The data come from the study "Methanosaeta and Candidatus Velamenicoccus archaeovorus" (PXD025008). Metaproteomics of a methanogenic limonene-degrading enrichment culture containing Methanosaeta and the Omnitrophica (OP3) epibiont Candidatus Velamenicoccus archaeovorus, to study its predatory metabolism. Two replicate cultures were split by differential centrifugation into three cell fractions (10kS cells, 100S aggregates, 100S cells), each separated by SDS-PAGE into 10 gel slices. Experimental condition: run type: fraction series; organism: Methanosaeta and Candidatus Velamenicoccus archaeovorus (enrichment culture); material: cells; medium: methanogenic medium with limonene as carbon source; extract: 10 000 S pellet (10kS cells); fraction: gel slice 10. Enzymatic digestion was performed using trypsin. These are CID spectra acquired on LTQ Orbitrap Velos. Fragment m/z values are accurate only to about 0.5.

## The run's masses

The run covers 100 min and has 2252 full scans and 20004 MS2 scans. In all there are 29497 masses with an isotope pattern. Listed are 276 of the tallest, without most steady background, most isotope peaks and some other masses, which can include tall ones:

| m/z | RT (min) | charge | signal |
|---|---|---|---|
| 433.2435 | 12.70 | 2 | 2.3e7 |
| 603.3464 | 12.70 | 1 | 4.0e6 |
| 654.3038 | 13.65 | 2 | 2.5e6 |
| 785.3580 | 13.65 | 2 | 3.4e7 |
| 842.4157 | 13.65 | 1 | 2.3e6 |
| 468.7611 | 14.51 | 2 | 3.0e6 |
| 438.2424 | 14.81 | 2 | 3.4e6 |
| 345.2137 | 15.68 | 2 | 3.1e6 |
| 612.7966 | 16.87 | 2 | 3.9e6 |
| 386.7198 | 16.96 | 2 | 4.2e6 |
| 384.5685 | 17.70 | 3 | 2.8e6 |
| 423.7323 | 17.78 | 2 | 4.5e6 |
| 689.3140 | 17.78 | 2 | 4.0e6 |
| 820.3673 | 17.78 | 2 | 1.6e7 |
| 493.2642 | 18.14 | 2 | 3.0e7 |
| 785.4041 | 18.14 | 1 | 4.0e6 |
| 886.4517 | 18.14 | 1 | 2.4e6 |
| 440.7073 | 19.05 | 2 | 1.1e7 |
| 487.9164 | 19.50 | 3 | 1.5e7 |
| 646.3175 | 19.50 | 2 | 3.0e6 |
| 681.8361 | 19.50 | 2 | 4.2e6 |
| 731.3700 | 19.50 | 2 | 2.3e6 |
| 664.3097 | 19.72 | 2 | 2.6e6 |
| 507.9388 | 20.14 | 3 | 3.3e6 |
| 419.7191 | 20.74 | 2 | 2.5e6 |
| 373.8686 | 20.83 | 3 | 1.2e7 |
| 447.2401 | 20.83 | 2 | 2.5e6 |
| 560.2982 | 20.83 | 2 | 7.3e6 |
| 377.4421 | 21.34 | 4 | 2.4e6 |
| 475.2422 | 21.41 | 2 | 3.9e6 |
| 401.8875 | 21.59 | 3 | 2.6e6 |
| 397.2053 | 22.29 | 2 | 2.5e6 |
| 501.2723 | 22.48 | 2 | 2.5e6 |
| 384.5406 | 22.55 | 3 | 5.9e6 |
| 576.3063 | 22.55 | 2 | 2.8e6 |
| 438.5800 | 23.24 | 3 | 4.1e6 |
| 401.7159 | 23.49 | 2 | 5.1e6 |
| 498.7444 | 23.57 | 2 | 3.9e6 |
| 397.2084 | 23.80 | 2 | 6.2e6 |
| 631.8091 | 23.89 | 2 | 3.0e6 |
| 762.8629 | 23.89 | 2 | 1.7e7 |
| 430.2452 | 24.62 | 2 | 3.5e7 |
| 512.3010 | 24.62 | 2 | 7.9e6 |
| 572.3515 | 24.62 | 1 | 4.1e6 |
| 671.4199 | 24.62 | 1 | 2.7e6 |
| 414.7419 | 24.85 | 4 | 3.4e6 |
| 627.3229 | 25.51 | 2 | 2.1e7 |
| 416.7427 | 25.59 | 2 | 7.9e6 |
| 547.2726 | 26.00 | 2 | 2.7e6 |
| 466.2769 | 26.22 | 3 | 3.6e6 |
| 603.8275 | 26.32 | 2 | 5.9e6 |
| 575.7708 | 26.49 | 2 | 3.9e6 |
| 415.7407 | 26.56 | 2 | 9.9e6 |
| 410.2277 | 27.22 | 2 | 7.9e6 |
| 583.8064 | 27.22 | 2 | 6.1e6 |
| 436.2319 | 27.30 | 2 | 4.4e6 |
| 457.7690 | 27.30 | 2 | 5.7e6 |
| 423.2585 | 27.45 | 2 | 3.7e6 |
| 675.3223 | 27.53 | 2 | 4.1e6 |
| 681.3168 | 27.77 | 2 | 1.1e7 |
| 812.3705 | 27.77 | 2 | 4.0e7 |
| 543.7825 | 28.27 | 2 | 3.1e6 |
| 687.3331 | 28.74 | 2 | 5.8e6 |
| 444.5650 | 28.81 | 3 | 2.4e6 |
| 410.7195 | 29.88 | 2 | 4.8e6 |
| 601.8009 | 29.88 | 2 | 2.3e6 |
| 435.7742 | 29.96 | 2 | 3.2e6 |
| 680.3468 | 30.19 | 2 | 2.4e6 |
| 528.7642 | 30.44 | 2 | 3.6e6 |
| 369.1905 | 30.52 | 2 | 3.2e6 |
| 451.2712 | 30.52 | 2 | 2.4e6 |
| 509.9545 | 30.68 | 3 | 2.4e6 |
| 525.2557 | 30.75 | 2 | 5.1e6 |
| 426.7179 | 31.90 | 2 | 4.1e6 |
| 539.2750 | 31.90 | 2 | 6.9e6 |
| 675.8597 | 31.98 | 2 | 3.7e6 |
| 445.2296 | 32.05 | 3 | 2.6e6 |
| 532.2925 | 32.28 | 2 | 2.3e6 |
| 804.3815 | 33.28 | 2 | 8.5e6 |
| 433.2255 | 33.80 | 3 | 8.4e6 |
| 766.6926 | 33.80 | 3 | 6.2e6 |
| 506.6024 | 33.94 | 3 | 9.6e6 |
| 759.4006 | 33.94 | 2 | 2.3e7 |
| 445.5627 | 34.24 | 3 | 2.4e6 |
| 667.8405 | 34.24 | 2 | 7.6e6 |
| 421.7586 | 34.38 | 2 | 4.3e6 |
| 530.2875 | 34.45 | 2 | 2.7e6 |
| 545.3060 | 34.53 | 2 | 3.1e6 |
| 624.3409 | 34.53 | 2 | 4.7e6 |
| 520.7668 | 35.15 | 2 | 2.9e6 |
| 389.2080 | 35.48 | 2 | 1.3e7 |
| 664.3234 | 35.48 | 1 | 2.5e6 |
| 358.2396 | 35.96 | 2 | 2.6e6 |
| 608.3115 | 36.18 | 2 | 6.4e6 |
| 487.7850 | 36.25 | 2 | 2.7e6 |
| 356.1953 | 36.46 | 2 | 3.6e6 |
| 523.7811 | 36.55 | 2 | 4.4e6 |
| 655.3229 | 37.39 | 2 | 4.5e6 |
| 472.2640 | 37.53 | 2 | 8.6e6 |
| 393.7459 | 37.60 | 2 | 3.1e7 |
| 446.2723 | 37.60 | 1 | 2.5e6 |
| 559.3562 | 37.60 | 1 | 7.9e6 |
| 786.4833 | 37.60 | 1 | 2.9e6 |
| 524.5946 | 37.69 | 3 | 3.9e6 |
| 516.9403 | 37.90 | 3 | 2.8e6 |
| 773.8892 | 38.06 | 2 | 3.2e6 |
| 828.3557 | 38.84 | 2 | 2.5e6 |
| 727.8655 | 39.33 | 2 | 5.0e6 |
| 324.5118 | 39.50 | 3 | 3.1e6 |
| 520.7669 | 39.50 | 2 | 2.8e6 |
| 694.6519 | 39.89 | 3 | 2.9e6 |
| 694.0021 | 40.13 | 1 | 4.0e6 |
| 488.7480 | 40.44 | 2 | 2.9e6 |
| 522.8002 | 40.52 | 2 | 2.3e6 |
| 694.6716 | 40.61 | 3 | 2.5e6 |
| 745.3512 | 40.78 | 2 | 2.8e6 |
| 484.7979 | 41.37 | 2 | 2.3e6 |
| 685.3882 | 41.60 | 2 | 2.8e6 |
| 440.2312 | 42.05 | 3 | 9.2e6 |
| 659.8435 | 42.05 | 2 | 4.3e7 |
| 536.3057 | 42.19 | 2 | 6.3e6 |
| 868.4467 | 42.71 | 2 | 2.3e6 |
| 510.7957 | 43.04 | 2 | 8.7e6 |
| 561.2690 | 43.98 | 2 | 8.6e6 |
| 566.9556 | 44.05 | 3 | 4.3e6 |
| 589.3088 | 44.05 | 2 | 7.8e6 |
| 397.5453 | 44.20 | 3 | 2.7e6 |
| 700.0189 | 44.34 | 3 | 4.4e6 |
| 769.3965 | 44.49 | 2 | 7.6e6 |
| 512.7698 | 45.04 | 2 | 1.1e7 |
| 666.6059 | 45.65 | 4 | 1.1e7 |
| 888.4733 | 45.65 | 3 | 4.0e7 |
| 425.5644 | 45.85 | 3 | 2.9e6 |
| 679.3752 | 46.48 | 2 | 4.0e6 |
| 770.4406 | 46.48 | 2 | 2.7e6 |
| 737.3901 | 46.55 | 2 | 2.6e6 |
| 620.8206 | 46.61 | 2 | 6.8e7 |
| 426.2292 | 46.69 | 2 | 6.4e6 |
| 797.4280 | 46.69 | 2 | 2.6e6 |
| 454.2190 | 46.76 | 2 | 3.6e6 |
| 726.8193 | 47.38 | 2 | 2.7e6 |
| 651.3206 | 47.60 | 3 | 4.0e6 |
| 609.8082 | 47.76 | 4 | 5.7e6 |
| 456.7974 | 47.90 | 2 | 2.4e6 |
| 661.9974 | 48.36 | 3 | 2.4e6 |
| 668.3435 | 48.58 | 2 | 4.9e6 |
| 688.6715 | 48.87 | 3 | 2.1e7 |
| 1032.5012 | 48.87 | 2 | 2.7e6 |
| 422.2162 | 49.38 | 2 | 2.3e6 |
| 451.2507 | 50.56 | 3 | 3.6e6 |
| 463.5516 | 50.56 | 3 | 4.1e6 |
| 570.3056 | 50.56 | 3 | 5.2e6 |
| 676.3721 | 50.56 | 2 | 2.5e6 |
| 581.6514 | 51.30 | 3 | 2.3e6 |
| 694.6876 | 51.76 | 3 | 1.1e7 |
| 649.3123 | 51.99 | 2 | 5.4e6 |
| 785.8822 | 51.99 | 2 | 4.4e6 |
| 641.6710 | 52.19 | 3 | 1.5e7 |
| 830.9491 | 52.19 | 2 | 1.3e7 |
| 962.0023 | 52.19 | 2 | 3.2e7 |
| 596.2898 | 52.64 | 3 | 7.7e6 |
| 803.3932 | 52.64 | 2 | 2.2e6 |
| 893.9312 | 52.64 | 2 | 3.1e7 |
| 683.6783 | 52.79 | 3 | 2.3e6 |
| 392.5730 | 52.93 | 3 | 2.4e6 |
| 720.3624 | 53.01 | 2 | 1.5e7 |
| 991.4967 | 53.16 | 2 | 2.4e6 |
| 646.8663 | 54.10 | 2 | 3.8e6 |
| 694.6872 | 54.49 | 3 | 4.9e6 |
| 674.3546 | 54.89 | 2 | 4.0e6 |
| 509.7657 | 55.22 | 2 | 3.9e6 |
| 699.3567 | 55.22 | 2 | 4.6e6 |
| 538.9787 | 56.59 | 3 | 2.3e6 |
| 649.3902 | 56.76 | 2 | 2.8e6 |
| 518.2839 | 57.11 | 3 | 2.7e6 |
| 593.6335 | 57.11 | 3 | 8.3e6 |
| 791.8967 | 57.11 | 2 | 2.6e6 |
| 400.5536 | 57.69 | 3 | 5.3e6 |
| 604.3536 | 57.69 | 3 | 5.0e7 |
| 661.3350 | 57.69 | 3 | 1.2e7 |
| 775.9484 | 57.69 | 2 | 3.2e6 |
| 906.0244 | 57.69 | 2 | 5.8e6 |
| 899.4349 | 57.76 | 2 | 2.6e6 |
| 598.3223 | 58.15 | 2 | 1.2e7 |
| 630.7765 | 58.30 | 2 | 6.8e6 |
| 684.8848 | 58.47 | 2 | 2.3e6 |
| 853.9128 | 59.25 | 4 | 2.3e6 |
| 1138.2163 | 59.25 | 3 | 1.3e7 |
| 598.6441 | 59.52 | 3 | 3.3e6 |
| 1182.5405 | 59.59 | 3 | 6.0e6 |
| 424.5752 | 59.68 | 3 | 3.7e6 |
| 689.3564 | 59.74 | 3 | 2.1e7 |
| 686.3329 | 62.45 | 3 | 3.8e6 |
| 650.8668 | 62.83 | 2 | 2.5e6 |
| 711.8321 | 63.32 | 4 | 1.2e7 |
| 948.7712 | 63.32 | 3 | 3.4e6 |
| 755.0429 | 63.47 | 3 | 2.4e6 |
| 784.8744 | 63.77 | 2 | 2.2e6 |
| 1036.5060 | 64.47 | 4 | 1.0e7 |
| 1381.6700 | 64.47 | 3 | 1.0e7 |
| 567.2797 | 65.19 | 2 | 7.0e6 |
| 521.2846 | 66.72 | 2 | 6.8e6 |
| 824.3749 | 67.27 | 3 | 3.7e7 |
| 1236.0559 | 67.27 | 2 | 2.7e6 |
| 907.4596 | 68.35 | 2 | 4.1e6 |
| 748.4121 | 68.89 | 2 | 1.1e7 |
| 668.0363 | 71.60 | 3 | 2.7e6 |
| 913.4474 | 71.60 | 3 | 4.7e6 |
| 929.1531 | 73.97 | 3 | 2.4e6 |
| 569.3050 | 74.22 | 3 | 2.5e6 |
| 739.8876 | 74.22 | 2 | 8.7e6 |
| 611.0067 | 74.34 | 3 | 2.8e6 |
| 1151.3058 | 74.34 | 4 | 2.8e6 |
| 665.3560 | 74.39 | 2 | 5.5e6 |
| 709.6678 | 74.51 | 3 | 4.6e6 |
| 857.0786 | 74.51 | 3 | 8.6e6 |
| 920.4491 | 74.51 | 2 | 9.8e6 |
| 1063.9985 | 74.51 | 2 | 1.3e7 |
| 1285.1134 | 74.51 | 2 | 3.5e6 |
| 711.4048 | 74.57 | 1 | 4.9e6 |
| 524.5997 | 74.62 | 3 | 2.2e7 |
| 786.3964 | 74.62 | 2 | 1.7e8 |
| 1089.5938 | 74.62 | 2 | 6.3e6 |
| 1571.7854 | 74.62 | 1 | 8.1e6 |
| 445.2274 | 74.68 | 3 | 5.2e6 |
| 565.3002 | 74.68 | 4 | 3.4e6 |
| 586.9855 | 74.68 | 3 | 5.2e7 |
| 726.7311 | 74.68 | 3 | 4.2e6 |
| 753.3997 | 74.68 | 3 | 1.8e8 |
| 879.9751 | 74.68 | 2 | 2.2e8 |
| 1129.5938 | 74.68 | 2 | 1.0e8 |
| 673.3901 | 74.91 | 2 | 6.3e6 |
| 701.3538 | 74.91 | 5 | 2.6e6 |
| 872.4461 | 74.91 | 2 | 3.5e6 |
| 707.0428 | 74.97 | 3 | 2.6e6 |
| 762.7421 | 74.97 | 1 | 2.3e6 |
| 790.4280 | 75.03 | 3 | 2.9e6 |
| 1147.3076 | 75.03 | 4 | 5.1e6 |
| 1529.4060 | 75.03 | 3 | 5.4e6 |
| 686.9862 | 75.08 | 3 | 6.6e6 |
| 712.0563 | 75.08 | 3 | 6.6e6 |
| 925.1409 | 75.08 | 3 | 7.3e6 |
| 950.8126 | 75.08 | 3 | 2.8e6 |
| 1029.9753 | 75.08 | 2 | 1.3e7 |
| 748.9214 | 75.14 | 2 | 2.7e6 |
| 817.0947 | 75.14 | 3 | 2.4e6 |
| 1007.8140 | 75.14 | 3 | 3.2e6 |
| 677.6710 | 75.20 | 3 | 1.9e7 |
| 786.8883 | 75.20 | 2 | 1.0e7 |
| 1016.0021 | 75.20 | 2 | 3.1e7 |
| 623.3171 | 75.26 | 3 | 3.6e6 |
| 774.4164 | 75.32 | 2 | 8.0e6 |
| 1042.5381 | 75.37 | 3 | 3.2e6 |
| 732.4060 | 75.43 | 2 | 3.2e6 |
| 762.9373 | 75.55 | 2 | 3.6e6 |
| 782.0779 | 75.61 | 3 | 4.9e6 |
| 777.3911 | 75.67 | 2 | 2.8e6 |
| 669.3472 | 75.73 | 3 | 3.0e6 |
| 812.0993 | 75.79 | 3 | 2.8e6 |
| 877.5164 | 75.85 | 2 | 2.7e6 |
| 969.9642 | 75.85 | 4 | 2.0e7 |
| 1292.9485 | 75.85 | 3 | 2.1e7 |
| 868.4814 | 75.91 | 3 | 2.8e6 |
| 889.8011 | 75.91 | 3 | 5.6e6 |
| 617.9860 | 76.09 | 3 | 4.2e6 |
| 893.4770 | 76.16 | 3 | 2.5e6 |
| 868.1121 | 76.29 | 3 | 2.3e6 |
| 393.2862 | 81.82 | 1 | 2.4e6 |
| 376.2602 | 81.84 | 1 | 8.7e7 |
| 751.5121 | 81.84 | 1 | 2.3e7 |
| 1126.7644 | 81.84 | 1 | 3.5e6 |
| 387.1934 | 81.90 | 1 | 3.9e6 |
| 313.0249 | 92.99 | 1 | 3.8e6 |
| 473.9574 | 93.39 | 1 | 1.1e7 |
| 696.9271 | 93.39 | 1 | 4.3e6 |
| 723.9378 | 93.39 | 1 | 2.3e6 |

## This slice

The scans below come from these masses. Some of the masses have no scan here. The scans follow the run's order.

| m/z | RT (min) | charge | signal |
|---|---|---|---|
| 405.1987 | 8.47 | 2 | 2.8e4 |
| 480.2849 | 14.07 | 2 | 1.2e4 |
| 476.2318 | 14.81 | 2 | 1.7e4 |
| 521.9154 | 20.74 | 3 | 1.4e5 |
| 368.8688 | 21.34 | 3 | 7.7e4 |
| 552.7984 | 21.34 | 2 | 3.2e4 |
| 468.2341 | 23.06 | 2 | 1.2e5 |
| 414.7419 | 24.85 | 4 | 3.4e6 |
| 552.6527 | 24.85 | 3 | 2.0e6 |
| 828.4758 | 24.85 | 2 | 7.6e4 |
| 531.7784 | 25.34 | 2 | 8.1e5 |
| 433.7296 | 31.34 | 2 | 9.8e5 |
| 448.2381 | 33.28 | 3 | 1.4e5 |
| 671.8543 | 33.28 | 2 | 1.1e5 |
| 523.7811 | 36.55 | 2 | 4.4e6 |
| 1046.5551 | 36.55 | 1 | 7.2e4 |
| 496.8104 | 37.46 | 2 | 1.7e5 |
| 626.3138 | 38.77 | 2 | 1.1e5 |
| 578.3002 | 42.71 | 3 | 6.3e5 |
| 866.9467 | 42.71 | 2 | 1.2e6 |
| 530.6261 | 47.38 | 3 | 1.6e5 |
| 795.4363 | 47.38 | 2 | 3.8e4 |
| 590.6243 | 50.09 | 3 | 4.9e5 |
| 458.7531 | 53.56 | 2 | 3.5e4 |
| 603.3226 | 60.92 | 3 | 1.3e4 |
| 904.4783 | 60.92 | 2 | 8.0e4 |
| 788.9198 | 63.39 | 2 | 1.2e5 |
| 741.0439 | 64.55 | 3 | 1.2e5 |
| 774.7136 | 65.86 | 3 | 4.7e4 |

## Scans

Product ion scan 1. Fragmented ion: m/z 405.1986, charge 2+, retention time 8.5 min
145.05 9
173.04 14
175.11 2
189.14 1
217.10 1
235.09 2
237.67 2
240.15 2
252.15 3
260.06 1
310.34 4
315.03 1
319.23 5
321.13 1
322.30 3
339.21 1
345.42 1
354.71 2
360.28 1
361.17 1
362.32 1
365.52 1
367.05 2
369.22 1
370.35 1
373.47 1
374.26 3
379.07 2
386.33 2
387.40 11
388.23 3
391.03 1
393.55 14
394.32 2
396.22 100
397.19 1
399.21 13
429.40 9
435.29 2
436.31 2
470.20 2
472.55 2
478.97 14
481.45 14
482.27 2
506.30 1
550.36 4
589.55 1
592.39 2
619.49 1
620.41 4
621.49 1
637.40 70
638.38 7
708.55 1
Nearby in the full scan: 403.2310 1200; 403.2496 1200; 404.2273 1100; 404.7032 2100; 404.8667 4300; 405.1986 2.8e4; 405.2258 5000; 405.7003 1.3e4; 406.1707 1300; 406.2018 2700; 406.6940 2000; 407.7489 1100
Candidate: TASNNFR (confidence 99%)
Labelled peaks: [(396.22, "precursor-18^2"), (637.40, "y5"), (173.04, "b2"), (145.05, "a2"), (638.38, "y5+i"), (319.23, "y5^2"), (620.41, "y5-17"), (550.36, "y4"), (310.34, "y5-18^2"), (374.26, "b4"), (322.30, "y2"), (436.31, "y3"), (621.49, "y5-17+i")]

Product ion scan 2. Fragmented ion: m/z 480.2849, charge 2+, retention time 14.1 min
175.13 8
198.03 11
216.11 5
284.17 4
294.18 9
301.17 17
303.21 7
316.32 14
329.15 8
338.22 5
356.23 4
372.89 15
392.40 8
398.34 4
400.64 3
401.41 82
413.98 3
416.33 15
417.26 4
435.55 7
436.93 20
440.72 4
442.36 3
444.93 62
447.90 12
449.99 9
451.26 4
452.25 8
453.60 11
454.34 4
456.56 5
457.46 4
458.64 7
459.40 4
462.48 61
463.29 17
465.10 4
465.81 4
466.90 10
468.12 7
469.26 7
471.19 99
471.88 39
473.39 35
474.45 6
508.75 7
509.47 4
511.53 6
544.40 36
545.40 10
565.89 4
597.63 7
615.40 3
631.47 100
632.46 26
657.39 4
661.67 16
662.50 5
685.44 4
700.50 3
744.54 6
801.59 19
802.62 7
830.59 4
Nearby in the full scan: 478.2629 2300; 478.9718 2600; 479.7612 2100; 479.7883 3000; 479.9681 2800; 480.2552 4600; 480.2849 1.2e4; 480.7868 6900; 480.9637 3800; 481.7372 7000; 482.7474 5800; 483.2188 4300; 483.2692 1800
Candidate: ASGLSAGIKR (confidence 99%)
Labelled peaks: [(631.47, "y6"), (471.19, "precursor-18^2"), (401.41, "y8^2"), (444.93, "y9^2"), (544.40, "y5"), (473.39, "y4"), (632.46, "y6+i"), (801.59, "y8"), (301.17, "a4"), (372.89, "y7^2"), (416.33, "y3 or b5"), (316.32, "y6^2"), (198.03, "b3-18"), (545.40, "y5+i"), (175.13, "y1"), (392.40, "y8-18^2"), (303.21, "y2"), (469.26, "b6-18"), (802.62, "y8+i"), (744.54, "y7"), (474.45, "y4+i"), (216.11, "b3"), (657.39, "b8")]

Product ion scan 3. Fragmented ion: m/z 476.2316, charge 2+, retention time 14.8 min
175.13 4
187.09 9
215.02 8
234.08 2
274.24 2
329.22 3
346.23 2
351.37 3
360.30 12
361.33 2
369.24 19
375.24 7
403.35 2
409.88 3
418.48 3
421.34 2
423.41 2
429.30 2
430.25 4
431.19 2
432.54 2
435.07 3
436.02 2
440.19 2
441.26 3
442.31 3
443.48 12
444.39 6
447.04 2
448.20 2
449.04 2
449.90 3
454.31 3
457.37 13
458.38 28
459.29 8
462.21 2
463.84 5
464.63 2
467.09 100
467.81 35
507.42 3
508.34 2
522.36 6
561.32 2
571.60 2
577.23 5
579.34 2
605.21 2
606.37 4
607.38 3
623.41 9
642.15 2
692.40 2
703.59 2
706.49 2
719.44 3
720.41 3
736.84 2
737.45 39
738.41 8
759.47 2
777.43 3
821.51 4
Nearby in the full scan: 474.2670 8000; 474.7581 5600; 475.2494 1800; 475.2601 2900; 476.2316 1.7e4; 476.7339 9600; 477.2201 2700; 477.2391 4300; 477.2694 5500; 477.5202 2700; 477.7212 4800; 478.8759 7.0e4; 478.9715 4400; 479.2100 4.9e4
Candidate: DVNTM[+15.9949]TVR (confidence 99%)
Labelled peaks: [(467.09, "precursor-18^2"), (737.45, "y6"), (369.24, "y6^2"), (360.30, "y6-18^2"), (187.09, "a2"), (623.41, "y5"), (738.41, "y6+i"), (375.24, "y3"), (522.36, "y4"), (577.23, "b5"), (430.25, "b4"), (175.13, "y1"), (606.37, "y5-17"), (329.22, "b3"), (719.44, "y6-18"), (777.43, "b7"), (274.24, "y2")]

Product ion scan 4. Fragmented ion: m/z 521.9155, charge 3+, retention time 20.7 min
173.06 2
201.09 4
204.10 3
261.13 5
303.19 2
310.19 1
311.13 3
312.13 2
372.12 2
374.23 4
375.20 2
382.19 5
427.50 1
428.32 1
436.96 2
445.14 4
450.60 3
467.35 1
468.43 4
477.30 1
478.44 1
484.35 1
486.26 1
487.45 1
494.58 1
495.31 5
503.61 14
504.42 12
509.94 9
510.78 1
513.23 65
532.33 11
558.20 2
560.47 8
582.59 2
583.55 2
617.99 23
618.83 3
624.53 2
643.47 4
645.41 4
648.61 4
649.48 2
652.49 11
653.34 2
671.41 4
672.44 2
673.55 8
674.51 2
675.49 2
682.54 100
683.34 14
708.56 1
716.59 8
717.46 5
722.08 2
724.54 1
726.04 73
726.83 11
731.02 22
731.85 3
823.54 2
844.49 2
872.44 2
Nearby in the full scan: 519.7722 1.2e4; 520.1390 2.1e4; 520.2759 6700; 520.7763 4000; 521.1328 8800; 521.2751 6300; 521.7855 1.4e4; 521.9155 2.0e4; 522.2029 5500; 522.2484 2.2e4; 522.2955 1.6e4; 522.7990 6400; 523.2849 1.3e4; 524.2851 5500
Candidate: LSEDIAC[+71.0371]EQKDNK (confidence 99%)
Labelled peaks: [(682.54, "y11^2"), (726.04, "y12^2"), (617.99, "y10^2"), (503.61, "y8^2"), (652.49, "b11^2"), (560.47, "y9^2"), (261.13, "y2"), (201.09, "b2"), (445.14, "b4"), (468.43, "y7^2")]

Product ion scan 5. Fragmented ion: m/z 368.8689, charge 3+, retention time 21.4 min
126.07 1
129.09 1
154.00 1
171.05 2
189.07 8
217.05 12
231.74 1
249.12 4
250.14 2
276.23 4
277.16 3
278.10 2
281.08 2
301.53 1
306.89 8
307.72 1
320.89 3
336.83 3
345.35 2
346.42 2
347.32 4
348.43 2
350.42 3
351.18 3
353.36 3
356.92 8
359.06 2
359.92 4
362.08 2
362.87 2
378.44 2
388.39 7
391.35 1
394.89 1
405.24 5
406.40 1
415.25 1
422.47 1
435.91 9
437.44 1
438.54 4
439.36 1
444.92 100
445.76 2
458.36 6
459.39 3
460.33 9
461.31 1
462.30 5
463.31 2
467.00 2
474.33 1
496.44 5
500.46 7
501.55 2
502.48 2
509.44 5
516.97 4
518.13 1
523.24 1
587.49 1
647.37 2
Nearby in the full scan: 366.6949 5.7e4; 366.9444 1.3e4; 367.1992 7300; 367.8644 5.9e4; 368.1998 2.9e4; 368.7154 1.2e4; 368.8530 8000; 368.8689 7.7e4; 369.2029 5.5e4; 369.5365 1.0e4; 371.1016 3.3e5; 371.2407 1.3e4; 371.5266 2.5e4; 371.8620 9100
Candidate: SEIKELETR (confidence 99%)
Labelled peaks: [(444.92, "y7^2"), (217.05, "b2"), (435.91, "y7-18^2"), (189.07, "a2"), (458.36, "b4"), (405.24, "y3"), (509.44, "y8^2"), (276.23, "y2"), (647.37, "y5"), (406.40, "y3+i")]

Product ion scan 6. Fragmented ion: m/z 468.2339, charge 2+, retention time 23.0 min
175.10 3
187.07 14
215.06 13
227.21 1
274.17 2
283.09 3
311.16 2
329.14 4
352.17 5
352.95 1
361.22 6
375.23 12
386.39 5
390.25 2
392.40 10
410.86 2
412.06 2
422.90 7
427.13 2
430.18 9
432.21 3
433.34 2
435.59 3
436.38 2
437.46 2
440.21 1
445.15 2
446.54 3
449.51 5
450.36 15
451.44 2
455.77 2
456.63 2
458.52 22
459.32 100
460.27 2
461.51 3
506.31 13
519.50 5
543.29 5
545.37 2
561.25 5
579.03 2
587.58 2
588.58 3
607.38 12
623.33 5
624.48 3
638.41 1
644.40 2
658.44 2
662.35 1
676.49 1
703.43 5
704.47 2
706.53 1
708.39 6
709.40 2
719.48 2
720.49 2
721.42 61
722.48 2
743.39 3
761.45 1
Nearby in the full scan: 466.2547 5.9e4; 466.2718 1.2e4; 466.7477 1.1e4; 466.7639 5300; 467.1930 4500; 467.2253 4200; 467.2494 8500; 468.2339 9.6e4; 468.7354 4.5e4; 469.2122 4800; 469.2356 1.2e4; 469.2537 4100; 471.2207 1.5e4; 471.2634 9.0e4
Against scan 3, the neutral mass is about 16.00 Da lighter. The peaks in common include scan 3's b3, b4, y1, y2 and y3. Shifted by that mass, divided by the ion's charge: scan 3's b5 to 561.25, y4 to 506.31, y5 to 607.38, y6 to 721.42, y6^2 to 361.22.
Candidate: DVNTMTVR (confidence 99%)
Labelled peaks: [(459.32, "precursor-18^2"), (721.42, "y6"), (187.07, "a2"), (506.31, "y4"), (215.06, "b2"), (375.23, "y3"), (607.38, "y5"), (430.18, "b4"), (361.22, "y6^2"), (561.25, "b5"), (703.43, "y6-18"), (543.29, "b5-18"), (329.14, "b3"), (175.10, "y1"), (743.39, "b7-18"), (704.47, "y6-18+i"), (274.17, "y2"), (722.48, "y6+i")]

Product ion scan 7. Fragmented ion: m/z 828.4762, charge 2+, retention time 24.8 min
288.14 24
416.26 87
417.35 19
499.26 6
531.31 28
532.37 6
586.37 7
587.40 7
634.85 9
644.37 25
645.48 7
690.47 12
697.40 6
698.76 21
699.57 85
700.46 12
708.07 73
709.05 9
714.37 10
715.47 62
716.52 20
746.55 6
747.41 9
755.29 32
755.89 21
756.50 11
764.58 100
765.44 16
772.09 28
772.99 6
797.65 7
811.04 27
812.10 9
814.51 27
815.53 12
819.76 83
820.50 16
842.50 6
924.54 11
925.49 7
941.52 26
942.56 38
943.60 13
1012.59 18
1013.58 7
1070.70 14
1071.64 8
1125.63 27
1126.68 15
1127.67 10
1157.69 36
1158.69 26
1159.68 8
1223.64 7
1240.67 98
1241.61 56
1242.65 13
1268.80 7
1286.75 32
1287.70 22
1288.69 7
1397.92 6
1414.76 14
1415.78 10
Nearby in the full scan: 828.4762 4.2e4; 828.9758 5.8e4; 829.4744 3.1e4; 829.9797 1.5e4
Candidate: LKQESQQVALDLRK (confidence 99%)
Labelled peaks: [(1240.67, "b11"), (416.26, "y3"), (819.76, "precursor-18^2"), (708.07, "y12^2"), (715.47, "y6"), (1241.61, "b11+i"), (942.56, "y8"), (1157.69, "y10"), (1286.75, "y11"), (531.31, "y4"), (772.09, "y13^2"), (1125.63, "b10"), (814.51, "y7"), (1158.69, "y10+i"), (941.52, "b8"), (644.37, "y5"), (1287.70, "y11+i"), (716.52, "y6+i"), (417.35, "y3+i"), (1012.59, "b9"), (1126.68, "b10+i"), (1414.76, "y12"), (1070.70, "y9"), (943.60, "y8+i"), (815.53, "y7+i"), (924.54, "y8-18 or b8-17"), (1415.78, "y12+i"), (714.37, "b6"), (634.85, "y11-18^2"), (1071.64, "y9+i"), (645.48, "y5+i"), (586.37, "b5"), (1013.58, "b9+i"), (1223.64, "b11-17"), (1268.80, "y11-18"), (532.37, "y4+i"), (842.50, "b7"), (499.26, "b4")]

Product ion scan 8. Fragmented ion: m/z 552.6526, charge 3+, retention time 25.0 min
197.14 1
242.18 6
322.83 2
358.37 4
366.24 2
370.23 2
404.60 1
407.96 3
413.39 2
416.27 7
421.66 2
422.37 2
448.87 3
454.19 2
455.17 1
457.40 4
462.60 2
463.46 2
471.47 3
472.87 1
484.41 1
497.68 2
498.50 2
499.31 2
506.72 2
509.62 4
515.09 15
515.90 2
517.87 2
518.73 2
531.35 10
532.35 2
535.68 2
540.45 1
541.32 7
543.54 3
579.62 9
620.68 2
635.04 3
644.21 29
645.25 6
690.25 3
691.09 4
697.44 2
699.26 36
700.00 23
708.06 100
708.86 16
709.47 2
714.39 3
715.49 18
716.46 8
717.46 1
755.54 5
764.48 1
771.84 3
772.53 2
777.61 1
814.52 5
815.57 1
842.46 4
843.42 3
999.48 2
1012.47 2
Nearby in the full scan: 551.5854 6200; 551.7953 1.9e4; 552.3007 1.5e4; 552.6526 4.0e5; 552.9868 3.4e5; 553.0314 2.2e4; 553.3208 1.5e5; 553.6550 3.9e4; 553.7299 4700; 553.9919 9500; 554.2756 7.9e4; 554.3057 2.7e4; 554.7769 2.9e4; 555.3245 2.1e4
The same neutral mass as scan 7, at another charge and at about the same time. Shared peaks include that scan's b6, b7, b9, y3, y4, y6, y7 and y12^2.
Candidate: LKQESQQVALDLRK (confidence 99%)
Labelled peaks: [(708.06, "y12^2"), (699.26, "y12-18^2 or y12-17^2"), (644.21, "y11^2"), (715.49, "y6"), (515.09, "y13^3"), (531.35, "y4"), (579.62, "y10^2"), (716.46, "y6+i"), (416.27, "y3"), (242.18, "b2"), (755.54, "b13^2"), (814.52, "y7"), (842.46, "b7"), (714.39, "b6"), (407.96, "y7^2"), (421.66, "b7^2"), (370.23, "b3"), (1012.47, "b9"), (532.35, "y4+i"), (815.57, "y7+i")]

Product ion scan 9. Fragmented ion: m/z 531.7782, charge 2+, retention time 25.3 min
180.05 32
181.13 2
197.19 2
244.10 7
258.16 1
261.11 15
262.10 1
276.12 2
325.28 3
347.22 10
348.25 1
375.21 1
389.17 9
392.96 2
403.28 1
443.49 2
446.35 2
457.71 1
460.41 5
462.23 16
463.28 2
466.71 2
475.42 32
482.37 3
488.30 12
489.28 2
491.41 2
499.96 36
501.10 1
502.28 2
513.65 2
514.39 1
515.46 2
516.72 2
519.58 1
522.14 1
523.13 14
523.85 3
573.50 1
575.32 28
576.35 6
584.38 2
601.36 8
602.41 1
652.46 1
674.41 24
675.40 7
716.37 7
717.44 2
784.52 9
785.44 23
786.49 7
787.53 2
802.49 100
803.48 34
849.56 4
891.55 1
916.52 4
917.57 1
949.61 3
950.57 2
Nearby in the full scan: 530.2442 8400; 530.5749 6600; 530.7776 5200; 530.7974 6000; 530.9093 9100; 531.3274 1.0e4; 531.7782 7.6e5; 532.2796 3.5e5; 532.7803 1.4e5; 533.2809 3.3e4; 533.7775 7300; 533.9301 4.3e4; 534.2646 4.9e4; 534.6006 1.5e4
Candidate: LM[+15.9949]QVLDAEK (confidence 99%)
Labelled peaks: [(802.49, "y7"), (803.48, "y7+i"), (475.42, "y8^2"), (575.32, "y5"), (674.41, "y6"), (785.44, "y7-17"), (462.23, "y4"), (261.11, "b2"), (523.13, "precursor-18^2"), (488.30, "b4"), (347.22, "y3"), (389.17, "b3"), (784.52, "y7-18"), (601.36, "b5"), (244.10, "b2-17"), (786.49, "y7-17+i"), (716.37, "b6"), (675.40, "y6+i"), (576.35, "y5+i"), (916.52, "b8"), (949.61, "y8"), (489.28, "b4+i"), (276.12, "y2"), (584.38, "b5-17"), (463.28, "y4+i"), (717.44, "b6+i"), (950.57, "y8+i"), (917.57, "b8+i"), (602.41, "b5+i")]

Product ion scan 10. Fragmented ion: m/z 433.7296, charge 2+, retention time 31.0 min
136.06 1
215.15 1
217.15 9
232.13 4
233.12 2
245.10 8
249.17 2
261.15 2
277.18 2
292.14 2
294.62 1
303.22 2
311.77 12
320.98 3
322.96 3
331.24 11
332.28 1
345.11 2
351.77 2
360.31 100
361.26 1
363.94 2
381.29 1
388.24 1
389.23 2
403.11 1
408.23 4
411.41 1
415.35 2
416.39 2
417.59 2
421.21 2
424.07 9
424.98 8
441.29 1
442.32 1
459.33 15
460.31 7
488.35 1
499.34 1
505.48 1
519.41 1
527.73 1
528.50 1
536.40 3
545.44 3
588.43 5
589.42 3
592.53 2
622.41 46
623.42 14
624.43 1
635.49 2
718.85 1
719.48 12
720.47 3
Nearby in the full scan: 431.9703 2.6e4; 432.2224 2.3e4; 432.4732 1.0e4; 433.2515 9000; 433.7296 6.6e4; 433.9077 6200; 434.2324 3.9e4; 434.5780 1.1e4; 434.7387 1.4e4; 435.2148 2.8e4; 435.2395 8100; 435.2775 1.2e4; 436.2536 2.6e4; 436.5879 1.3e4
Candidate: FPYQVGR (confidence 98%)
Labelled peaks: [(360.31, "y6^2"), (622.41, "y5"), (459.33, "y4"), (623.42, "y5+i"), (719.48, "y6"), (311.77, "y5^2"), (331.24, "y3"), (217.15, "a2"), (245.10, "b2"), (232.13, "y2"), (408.23, "b3"), (720.47, "y6+i"), (536.40, "b4")]

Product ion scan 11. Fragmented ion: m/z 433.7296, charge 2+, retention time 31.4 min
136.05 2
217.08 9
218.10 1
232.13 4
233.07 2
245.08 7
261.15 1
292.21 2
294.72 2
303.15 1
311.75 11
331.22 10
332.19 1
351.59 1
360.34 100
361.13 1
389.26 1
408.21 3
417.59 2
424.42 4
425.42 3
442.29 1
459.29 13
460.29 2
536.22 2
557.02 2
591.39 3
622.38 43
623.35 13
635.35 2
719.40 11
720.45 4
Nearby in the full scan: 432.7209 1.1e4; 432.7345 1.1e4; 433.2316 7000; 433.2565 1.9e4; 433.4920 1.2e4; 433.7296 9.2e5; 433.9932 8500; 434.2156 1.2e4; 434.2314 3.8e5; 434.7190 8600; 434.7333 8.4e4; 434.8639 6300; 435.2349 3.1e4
The same precursor as scan 10 and at about the same time. The peaks in common include that scan's b4, y2, y3, y4, y5, y5^2, y6 and y6^2.
Candidate: FPYQVGR (confidence 99%)
Labelled peaks: [(360.34, "y6^2"), (622.38, "y5"), (623.35, "y5+i"), (459.29, "y4"), (311.75, "y5^2"), (719.40, "y6"), (331.22, "y3"), (217.08, "a2"), (245.08, "b2"), (720.45, "y6+i"), (232.13, "y2"), (408.21, "b3"), (536.22, "b4"), (635.35, "b5"), (460.29, "y4+i"), (136.05, "immonium Y")]

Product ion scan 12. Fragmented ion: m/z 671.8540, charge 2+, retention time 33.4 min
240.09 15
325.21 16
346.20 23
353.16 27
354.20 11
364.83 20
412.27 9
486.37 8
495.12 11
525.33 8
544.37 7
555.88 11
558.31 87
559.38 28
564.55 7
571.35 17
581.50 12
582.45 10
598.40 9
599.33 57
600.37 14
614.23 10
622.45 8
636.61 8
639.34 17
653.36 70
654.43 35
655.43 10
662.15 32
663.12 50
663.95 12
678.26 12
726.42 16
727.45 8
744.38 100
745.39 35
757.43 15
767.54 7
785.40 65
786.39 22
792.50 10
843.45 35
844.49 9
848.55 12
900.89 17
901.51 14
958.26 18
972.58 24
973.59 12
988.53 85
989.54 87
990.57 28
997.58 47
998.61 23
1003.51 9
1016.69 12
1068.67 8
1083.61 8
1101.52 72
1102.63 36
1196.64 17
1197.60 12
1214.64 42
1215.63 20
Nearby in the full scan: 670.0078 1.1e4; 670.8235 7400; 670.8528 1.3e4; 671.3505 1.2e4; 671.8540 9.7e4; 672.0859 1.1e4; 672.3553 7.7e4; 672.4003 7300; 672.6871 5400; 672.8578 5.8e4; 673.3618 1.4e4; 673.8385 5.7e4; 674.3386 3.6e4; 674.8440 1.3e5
Candidate: KIEEVWPDAQK (confidence 99%)
Labelled peaks: [(744.38, "y6"), (558.31, "y5"), (1101.52, "y9"), (785.40, "b6"), (599.33, "b5"), (663.12, "precursor-18^2"), (997.58, "b8"), (1214.64, "y10"), (1102.63, "y9+i"), (745.39, "y6+i"), (843.45, "y7"), (559.38, "y5+i"), (353.16, "b3-18"), (972.58, "y8"), (998.61, "b8+i"), (346.20, "y3"), (786.39, "b6+i"), (1215.63, "y10+i"), (571.35, "a5"), (1196.64, "b10"), (726.42, "y6-18"), (757.43, "a6"), (600.37, "b5+i"), (973.59, "y8+i"), (844.49, "y7+i"), (1068.67, "b9"), (1083.61, "y9-18"), (767.54, "b6-18")]

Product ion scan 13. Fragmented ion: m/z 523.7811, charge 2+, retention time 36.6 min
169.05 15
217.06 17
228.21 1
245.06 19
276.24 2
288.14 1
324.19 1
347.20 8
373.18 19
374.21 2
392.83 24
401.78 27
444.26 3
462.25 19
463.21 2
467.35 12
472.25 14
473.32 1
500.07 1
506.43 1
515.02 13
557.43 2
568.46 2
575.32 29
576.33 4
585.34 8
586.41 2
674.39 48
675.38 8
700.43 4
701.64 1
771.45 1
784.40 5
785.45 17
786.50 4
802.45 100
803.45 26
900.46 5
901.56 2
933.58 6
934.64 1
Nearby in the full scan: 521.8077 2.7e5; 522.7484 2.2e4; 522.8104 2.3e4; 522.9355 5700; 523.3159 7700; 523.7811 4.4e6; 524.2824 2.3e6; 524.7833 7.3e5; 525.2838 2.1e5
Against scan 9, this peptide measures about 15.99 Da lighter. Recurring here: that scan's y3, y4, y5, y6 and y7. Shifted by that mass: scan 9's b2 to 245.06, b3 to 373.18, b4 to 472.25, b5 to 585.34, b6 to 700.43.
Candidate: LMQVLDAEK (confidence 99%)
Labelled peaks: [(802.45, "y7"), (674.39, "y6"), (575.32, "y5"), (401.78, "y7^2"), (803.45, "y7+i"), (392.83, "y7-18^2"), (462.25, "y4"), (373.18, "b3"), (245.06, "b2"), (217.06, "a2"), (785.45, "y7-17"), (472.25, "b4"), (515.02, "precursor-18^2"), (467.35, "y8^2"), (585.34, "b5"), (675.38, "y6+i"), (347.20, "y3"), (933.58, "y8"), (784.40, "y7-18"), (900.46, "b8"), (786.50, "y7-17+i"), (576.33, "y5+i"), (700.43, "b6"), (463.21, "y4+i"), (586.41, "b5+i"), (374.21, "b3+i"), (901.56, "b8+i"), (771.45, "b7"), (473.32, "b4+i"), (934.64, "y8+i")]

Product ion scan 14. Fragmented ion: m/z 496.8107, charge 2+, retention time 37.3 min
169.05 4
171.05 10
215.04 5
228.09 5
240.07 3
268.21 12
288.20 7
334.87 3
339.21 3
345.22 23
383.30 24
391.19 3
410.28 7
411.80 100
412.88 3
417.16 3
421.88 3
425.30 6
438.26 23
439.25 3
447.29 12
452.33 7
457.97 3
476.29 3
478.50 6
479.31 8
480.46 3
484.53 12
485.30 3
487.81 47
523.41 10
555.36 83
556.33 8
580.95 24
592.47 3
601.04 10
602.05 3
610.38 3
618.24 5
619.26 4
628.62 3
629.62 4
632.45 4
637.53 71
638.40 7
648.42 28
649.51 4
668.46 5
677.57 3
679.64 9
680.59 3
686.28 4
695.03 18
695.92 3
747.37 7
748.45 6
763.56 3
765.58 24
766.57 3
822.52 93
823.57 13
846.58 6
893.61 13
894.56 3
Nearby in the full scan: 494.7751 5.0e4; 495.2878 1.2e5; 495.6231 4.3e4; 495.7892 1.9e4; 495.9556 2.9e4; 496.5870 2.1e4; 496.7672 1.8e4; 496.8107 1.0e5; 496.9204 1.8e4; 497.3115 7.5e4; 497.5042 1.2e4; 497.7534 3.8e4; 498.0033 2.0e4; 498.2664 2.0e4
Candidate: VAGPIPLPTK (confidence 99%)
Labelled peaks: [(411.80, "y8^2"), (822.52, "y8"), (555.36, "y5"), (487.81, "precursor-18^2"), (648.42, "b7"), (765.58, "y7"), (383.30, "y7^2"), (345.22, "y3"), (438.26, "b5"), (823.57, "y8+i"), (893.61, "y9"), (447.29, "y9^2"), (171.05, "b2"), (556.33, "y5+i"), (410.28, "a5"), (846.58, "b9"), (228.09, "b3"), (668.46, "y6"), (649.51, "b7+i"), (766.57, "y7+i"), (894.56, "y9+i"), (439.25, "b5+i")]

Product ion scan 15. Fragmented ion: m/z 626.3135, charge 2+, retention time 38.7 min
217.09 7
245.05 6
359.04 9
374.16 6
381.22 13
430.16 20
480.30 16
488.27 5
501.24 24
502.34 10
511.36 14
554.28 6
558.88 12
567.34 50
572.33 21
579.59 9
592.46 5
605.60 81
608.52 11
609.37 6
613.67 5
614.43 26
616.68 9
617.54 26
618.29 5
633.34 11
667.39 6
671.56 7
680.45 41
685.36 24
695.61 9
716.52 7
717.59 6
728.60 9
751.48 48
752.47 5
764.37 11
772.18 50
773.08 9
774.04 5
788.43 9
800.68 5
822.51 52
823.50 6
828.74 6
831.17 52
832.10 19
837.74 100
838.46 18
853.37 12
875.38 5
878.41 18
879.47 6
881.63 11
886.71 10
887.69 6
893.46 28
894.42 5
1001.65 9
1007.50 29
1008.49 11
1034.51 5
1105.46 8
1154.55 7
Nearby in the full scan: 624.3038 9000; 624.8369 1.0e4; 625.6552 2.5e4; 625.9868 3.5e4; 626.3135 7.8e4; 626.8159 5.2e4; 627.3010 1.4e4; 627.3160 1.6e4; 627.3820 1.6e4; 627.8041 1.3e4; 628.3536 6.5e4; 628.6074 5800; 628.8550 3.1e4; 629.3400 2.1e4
Candidate: DDQAAALSVYAK (confidence 99%)
Labelled peaks: [(822.51, "y8"), (567.34, "y5"), (751.48, "y7"), (680.45, "y6"), (893.46, "y9"), (617.54, "precursor-18^2"), (501.24, "b5"), (685.36, "b7"), (572.33, "b6"), (430.16, "b4"), (480.30, "y4"), (511.36, "y10^2"), (381.22, "y3"), (853.37, "b9-18"), (502.34, "b5+i"), (359.04, "b3"), (1105.46, "b11"), (823.50, "y8+i"), (667.39, "b7-18"), (554.28, "b6-18"), (1034.51, "b10"), (752.47, "y7+i"), (894.42, "y9+i")]

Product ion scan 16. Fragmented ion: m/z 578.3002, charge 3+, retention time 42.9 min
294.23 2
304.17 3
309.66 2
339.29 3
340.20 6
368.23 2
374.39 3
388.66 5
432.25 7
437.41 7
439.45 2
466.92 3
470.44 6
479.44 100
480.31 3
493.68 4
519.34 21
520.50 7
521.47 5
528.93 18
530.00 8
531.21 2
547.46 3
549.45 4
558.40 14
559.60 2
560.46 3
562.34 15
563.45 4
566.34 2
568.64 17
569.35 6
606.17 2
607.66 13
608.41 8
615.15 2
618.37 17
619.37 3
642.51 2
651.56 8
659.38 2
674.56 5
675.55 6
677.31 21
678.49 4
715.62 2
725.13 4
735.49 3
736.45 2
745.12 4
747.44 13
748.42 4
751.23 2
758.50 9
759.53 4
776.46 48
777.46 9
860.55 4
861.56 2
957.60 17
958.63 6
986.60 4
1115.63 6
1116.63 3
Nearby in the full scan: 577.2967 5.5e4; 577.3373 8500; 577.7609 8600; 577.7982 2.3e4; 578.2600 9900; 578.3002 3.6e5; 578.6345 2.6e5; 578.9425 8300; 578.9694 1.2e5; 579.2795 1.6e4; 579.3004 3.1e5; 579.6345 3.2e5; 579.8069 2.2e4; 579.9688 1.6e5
Candidate: VGGATYQVPIEVSQER (confidence 99%)
Labelled peaks: [(479.44, "y8^2"), (776.46, "b8"), (519.34, "y4"), (677.31, "b7"), (528.93, "y9^2"), (957.60, "y8"), (618.37, "y5"), (558.40, "b11^2"), (747.44, "y6"), (607.66, "b12^2"), (777.46, "b8+i"), (758.50, "b8-18"), (651.56, "b13^2"), (520.50, "y4+i"), (437.41, "b9^2"), (432.25, "y3"), (1115.63, "b11"), (958.63, "y8+i"), (674.56, "y11^2"), (860.55, "y7"), (678.49, "b7+i"), (986.60, "b10"), (759.53, "b8-18+i"), (725.13, "y12^2"), (748.42, "y6+i"), (304.17, "y2"), (619.37, "y5+i"), (1116.63, "b11+i"), (368.23, "b5-18"), (659.38, "b7-18"), (861.56, "y7+i")]

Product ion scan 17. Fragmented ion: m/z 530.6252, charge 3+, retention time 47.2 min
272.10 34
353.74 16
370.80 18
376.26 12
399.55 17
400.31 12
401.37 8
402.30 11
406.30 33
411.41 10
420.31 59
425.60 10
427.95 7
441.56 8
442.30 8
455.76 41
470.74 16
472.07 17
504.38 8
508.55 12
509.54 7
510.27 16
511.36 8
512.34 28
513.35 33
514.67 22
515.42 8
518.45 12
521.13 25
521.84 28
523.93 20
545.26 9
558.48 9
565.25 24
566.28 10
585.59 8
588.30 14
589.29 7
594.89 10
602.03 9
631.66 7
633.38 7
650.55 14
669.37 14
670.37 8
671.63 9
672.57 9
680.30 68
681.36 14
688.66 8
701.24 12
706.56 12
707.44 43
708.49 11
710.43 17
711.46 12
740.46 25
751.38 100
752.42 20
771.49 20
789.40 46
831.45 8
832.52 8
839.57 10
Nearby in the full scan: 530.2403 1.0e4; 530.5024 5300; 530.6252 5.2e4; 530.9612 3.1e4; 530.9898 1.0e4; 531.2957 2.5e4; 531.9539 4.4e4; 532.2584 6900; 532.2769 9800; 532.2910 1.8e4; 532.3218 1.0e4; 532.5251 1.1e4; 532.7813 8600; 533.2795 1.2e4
Candidate: GLKEIQAVADYNIR (confidence 99%)
Labelled peaks: [(751.38, "y6"), (680.30, "y5"), (420.31, "b8^2"), (455.76, "b9^2"), (513.35, "b10^2"), (740.46, "b7"), (565.25, "y4"), (752.42, "y6+i"), (370.80, "b7^2"), (710.43, "y12^2"), (681.36, "y5+i"), (669.37, "b6"), (402.30, "y3"), (566.28, "y4+i"), (594.89, "b11^2"), (839.57, "b8"), (670.37, "b6+i"), (504.38, "b10-18^2")]

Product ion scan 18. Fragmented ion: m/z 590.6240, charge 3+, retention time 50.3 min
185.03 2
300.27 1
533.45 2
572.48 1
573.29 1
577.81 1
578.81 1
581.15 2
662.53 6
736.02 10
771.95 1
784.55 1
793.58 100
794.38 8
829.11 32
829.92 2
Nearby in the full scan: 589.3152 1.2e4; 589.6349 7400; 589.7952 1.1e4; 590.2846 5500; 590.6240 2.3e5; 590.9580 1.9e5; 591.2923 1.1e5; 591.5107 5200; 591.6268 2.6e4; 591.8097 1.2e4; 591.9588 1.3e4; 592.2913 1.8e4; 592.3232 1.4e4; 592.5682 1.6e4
Candidate: LADFEELYQEDAAKK (confidence 90%)
Labelled peaks: [(793.58, "y13^2"), (829.11, "y14^2"), (736.02, "y12^2"), (662.53, "y11^2"), (533.45, "y9^2")]

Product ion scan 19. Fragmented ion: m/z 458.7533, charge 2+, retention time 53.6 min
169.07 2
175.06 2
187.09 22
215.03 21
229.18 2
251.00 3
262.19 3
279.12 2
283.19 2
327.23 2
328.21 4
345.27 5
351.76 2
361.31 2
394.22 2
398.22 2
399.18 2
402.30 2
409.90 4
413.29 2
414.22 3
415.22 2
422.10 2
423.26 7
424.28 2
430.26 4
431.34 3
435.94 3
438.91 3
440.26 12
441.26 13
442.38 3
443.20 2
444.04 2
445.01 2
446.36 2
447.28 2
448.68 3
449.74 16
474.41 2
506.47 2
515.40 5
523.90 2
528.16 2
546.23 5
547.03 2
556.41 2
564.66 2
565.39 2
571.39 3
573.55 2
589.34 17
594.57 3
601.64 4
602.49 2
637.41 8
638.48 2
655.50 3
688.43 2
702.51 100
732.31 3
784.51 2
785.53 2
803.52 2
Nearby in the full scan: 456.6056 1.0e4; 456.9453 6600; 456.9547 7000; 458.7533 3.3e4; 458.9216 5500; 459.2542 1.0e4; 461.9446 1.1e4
Candidate: DVLDLVDK (confidence 98%)
Labelled peaks: [(702.51, "y6"), (187.09, "a2"), (215.03, "b2"), (589.34, "y5"), (449.74, "precursor-18^2"), (637.41, "b6-18"), (328.21, "b3"), (655.50, "b6"), (571.39, "y5-18"), (262.19, "y2"), (361.31, "y3"), (784.51, "y7-17"), (556.41, "b5"), (474.41, "y4"), (638.48, "b6-18+i")]

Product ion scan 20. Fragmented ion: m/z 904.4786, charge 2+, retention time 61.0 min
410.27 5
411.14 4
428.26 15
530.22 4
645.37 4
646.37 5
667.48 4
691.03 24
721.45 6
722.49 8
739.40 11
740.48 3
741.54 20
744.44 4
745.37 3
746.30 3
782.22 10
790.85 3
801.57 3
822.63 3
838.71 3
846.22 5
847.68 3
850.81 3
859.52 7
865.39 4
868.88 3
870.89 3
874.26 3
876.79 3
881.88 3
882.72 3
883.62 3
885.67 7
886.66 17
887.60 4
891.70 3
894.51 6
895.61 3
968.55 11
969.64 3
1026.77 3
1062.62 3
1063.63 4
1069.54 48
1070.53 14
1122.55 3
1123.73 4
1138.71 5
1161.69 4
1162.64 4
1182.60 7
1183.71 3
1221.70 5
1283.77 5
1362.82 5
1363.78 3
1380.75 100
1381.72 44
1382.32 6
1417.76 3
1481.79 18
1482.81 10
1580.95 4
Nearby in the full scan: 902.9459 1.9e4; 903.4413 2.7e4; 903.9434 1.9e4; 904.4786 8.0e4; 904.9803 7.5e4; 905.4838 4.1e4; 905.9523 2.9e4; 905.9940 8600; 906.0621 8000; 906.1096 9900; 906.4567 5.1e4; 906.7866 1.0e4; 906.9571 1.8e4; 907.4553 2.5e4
Candidate: INVTPTITADDYIIMK (confidence 99%)
Labelled peaks: [(1380.75, "y12"), (1069.54, "y9"), (1381.72, "y12+i"), (691.03, "y12^2"), (741.54, "y13^2"), (1481.79, "y13"), (428.26, "b4"), (1070.53, "y9+i"), (739.40, "b7"), (968.55, "y8"), (1482.81, "y13+i"), (722.49, "b7-17"), (1182.60, "y10"), (721.45, "b7-18"), (894.51, "b9-17"), (1283.77, "y11"), (410.27, "b4-18"), (1123.73, "b11-18"), (667.48, "y5"), (1580.95, "y14"), (969.64, "y8+i"), (740.48, "b7+i"), (1417.76, "b13"), (1183.71, "y10+i")]

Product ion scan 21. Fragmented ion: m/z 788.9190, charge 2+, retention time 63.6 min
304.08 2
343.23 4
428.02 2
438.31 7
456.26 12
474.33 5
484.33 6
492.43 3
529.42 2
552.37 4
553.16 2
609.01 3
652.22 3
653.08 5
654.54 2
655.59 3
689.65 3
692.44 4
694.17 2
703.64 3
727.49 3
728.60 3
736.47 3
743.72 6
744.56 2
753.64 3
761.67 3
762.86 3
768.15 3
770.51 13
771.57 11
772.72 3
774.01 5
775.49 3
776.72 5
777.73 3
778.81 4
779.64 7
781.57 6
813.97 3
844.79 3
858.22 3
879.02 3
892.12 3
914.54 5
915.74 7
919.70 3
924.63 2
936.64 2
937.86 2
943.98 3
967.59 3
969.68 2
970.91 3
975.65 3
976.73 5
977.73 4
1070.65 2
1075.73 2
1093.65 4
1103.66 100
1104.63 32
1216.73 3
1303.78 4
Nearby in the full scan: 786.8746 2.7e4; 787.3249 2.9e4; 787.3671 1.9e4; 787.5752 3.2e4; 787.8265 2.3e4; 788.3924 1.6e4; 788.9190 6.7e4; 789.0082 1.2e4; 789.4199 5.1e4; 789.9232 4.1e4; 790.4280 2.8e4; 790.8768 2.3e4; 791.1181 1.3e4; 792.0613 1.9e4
Candidate: SSVSIPSNIAEGFLR (confidence 85%)
Labelled peaks: [(1103.66, "y10"), (1104.63, "y10+i"), (456.26, "b5-18"), (1303.78, "y12"), (343.23, "b4-18"), (692.44, "y6"), (1216.73, "y11"), (492.43, "y4"), (919.70, "y8")]

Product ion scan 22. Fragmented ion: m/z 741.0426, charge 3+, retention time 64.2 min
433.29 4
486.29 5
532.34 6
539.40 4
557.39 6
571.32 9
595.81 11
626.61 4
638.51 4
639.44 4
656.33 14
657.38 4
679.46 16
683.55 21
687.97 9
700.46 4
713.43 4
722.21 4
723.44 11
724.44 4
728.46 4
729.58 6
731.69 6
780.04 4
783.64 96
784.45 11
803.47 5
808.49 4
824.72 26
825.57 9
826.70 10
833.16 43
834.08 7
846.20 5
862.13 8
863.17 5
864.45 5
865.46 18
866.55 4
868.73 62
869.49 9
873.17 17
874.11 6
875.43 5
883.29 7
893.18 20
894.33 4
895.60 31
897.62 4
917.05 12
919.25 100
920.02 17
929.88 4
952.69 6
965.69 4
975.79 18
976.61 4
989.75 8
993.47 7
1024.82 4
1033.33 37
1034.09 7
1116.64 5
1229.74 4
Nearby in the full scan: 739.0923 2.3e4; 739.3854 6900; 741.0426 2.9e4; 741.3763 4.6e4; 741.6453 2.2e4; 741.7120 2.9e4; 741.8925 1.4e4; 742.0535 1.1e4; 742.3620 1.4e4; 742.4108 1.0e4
Candidate: unidentified

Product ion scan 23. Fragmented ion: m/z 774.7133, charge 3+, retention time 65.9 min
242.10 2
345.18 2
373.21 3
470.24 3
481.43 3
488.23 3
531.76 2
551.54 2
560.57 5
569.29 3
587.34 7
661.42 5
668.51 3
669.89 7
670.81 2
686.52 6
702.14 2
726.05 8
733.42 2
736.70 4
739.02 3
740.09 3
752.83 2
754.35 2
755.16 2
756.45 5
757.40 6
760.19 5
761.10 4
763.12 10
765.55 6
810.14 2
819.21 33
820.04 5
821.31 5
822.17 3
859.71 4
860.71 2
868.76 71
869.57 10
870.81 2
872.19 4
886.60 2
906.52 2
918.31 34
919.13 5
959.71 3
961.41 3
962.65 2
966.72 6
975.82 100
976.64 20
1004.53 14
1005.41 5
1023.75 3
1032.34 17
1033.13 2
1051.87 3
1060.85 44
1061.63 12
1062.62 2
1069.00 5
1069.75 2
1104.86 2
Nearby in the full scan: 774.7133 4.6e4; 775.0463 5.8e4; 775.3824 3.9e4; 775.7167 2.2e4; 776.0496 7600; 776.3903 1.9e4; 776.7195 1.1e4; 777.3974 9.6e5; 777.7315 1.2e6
Candidate: DSGLDVVVSEMAGTPNFEQAKK (confidence 99%)
Labelled peaks: [(975.82, "y18^2"), (868.76, "y16^2"), (1060.85, "y20^2"), (918.31, "y17^2"), (819.21, "y15^2"), (1032.34, "y19^2"), (726.05, "y13^2"), (587.34, "b6"), (686.52, "b7"), (661.42, "y12^2"), (961.41, "y8"), (569.29, "b6-18"), (488.23, "b5"), (373.21, "b4"), (470.24, "b5-18"), (242.10, "b3-18")]

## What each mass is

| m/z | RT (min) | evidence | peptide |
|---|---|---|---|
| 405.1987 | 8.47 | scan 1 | TASNNFR |
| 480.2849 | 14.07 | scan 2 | ASGLSAGIKR |
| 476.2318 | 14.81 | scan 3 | DVNTM[+15.9949]TVR |
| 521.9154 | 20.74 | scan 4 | LSEDIAC[+71.0371]EQKDNK |
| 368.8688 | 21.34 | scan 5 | SEIKELETR |
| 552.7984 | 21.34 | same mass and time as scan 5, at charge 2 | SEIKELETR |
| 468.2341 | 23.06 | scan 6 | DVNTMTVR |
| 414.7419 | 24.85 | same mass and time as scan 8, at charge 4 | LKQESQQVALDLRK |
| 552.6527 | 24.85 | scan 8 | LKQESQQVALDLRK |
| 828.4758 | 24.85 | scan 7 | LKQESQQVALDLRK |
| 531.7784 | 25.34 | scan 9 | LM[+15.9949]QVLDAEK |
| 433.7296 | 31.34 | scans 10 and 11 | FPYQVGR |
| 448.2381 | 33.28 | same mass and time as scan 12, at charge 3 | KIEEVWPDAQK |
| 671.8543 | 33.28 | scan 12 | KIEEVWPDAQK |
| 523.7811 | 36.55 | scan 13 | LMQVLDAEK |
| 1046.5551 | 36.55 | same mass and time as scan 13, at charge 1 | LMQVLDAEK |
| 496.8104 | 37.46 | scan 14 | VAGPIPLPTK |
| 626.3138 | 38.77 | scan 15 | DDQAAALSVYAK |
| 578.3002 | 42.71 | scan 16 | VGGATYQVPIEVSQER |
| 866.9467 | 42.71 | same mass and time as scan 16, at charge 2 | VGGATYQVPIEVSQER |
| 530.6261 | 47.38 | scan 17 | GLKEIQAVADYNIR |
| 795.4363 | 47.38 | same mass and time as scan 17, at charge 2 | GLKEIQAVADYNIR |
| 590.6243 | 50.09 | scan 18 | LADFEELYQEDAAKK |
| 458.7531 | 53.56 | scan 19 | DVLDLVDK |
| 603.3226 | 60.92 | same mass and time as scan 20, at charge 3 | INVTPTITADDYIIMK |
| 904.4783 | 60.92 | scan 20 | INVTPTITADDYIIMK |
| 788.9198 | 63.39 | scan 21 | SSVSIPSNIAEGFLR |
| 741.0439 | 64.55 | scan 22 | no label |
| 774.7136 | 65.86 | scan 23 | DSGLDVVVSEMAGTPNFEQAKK |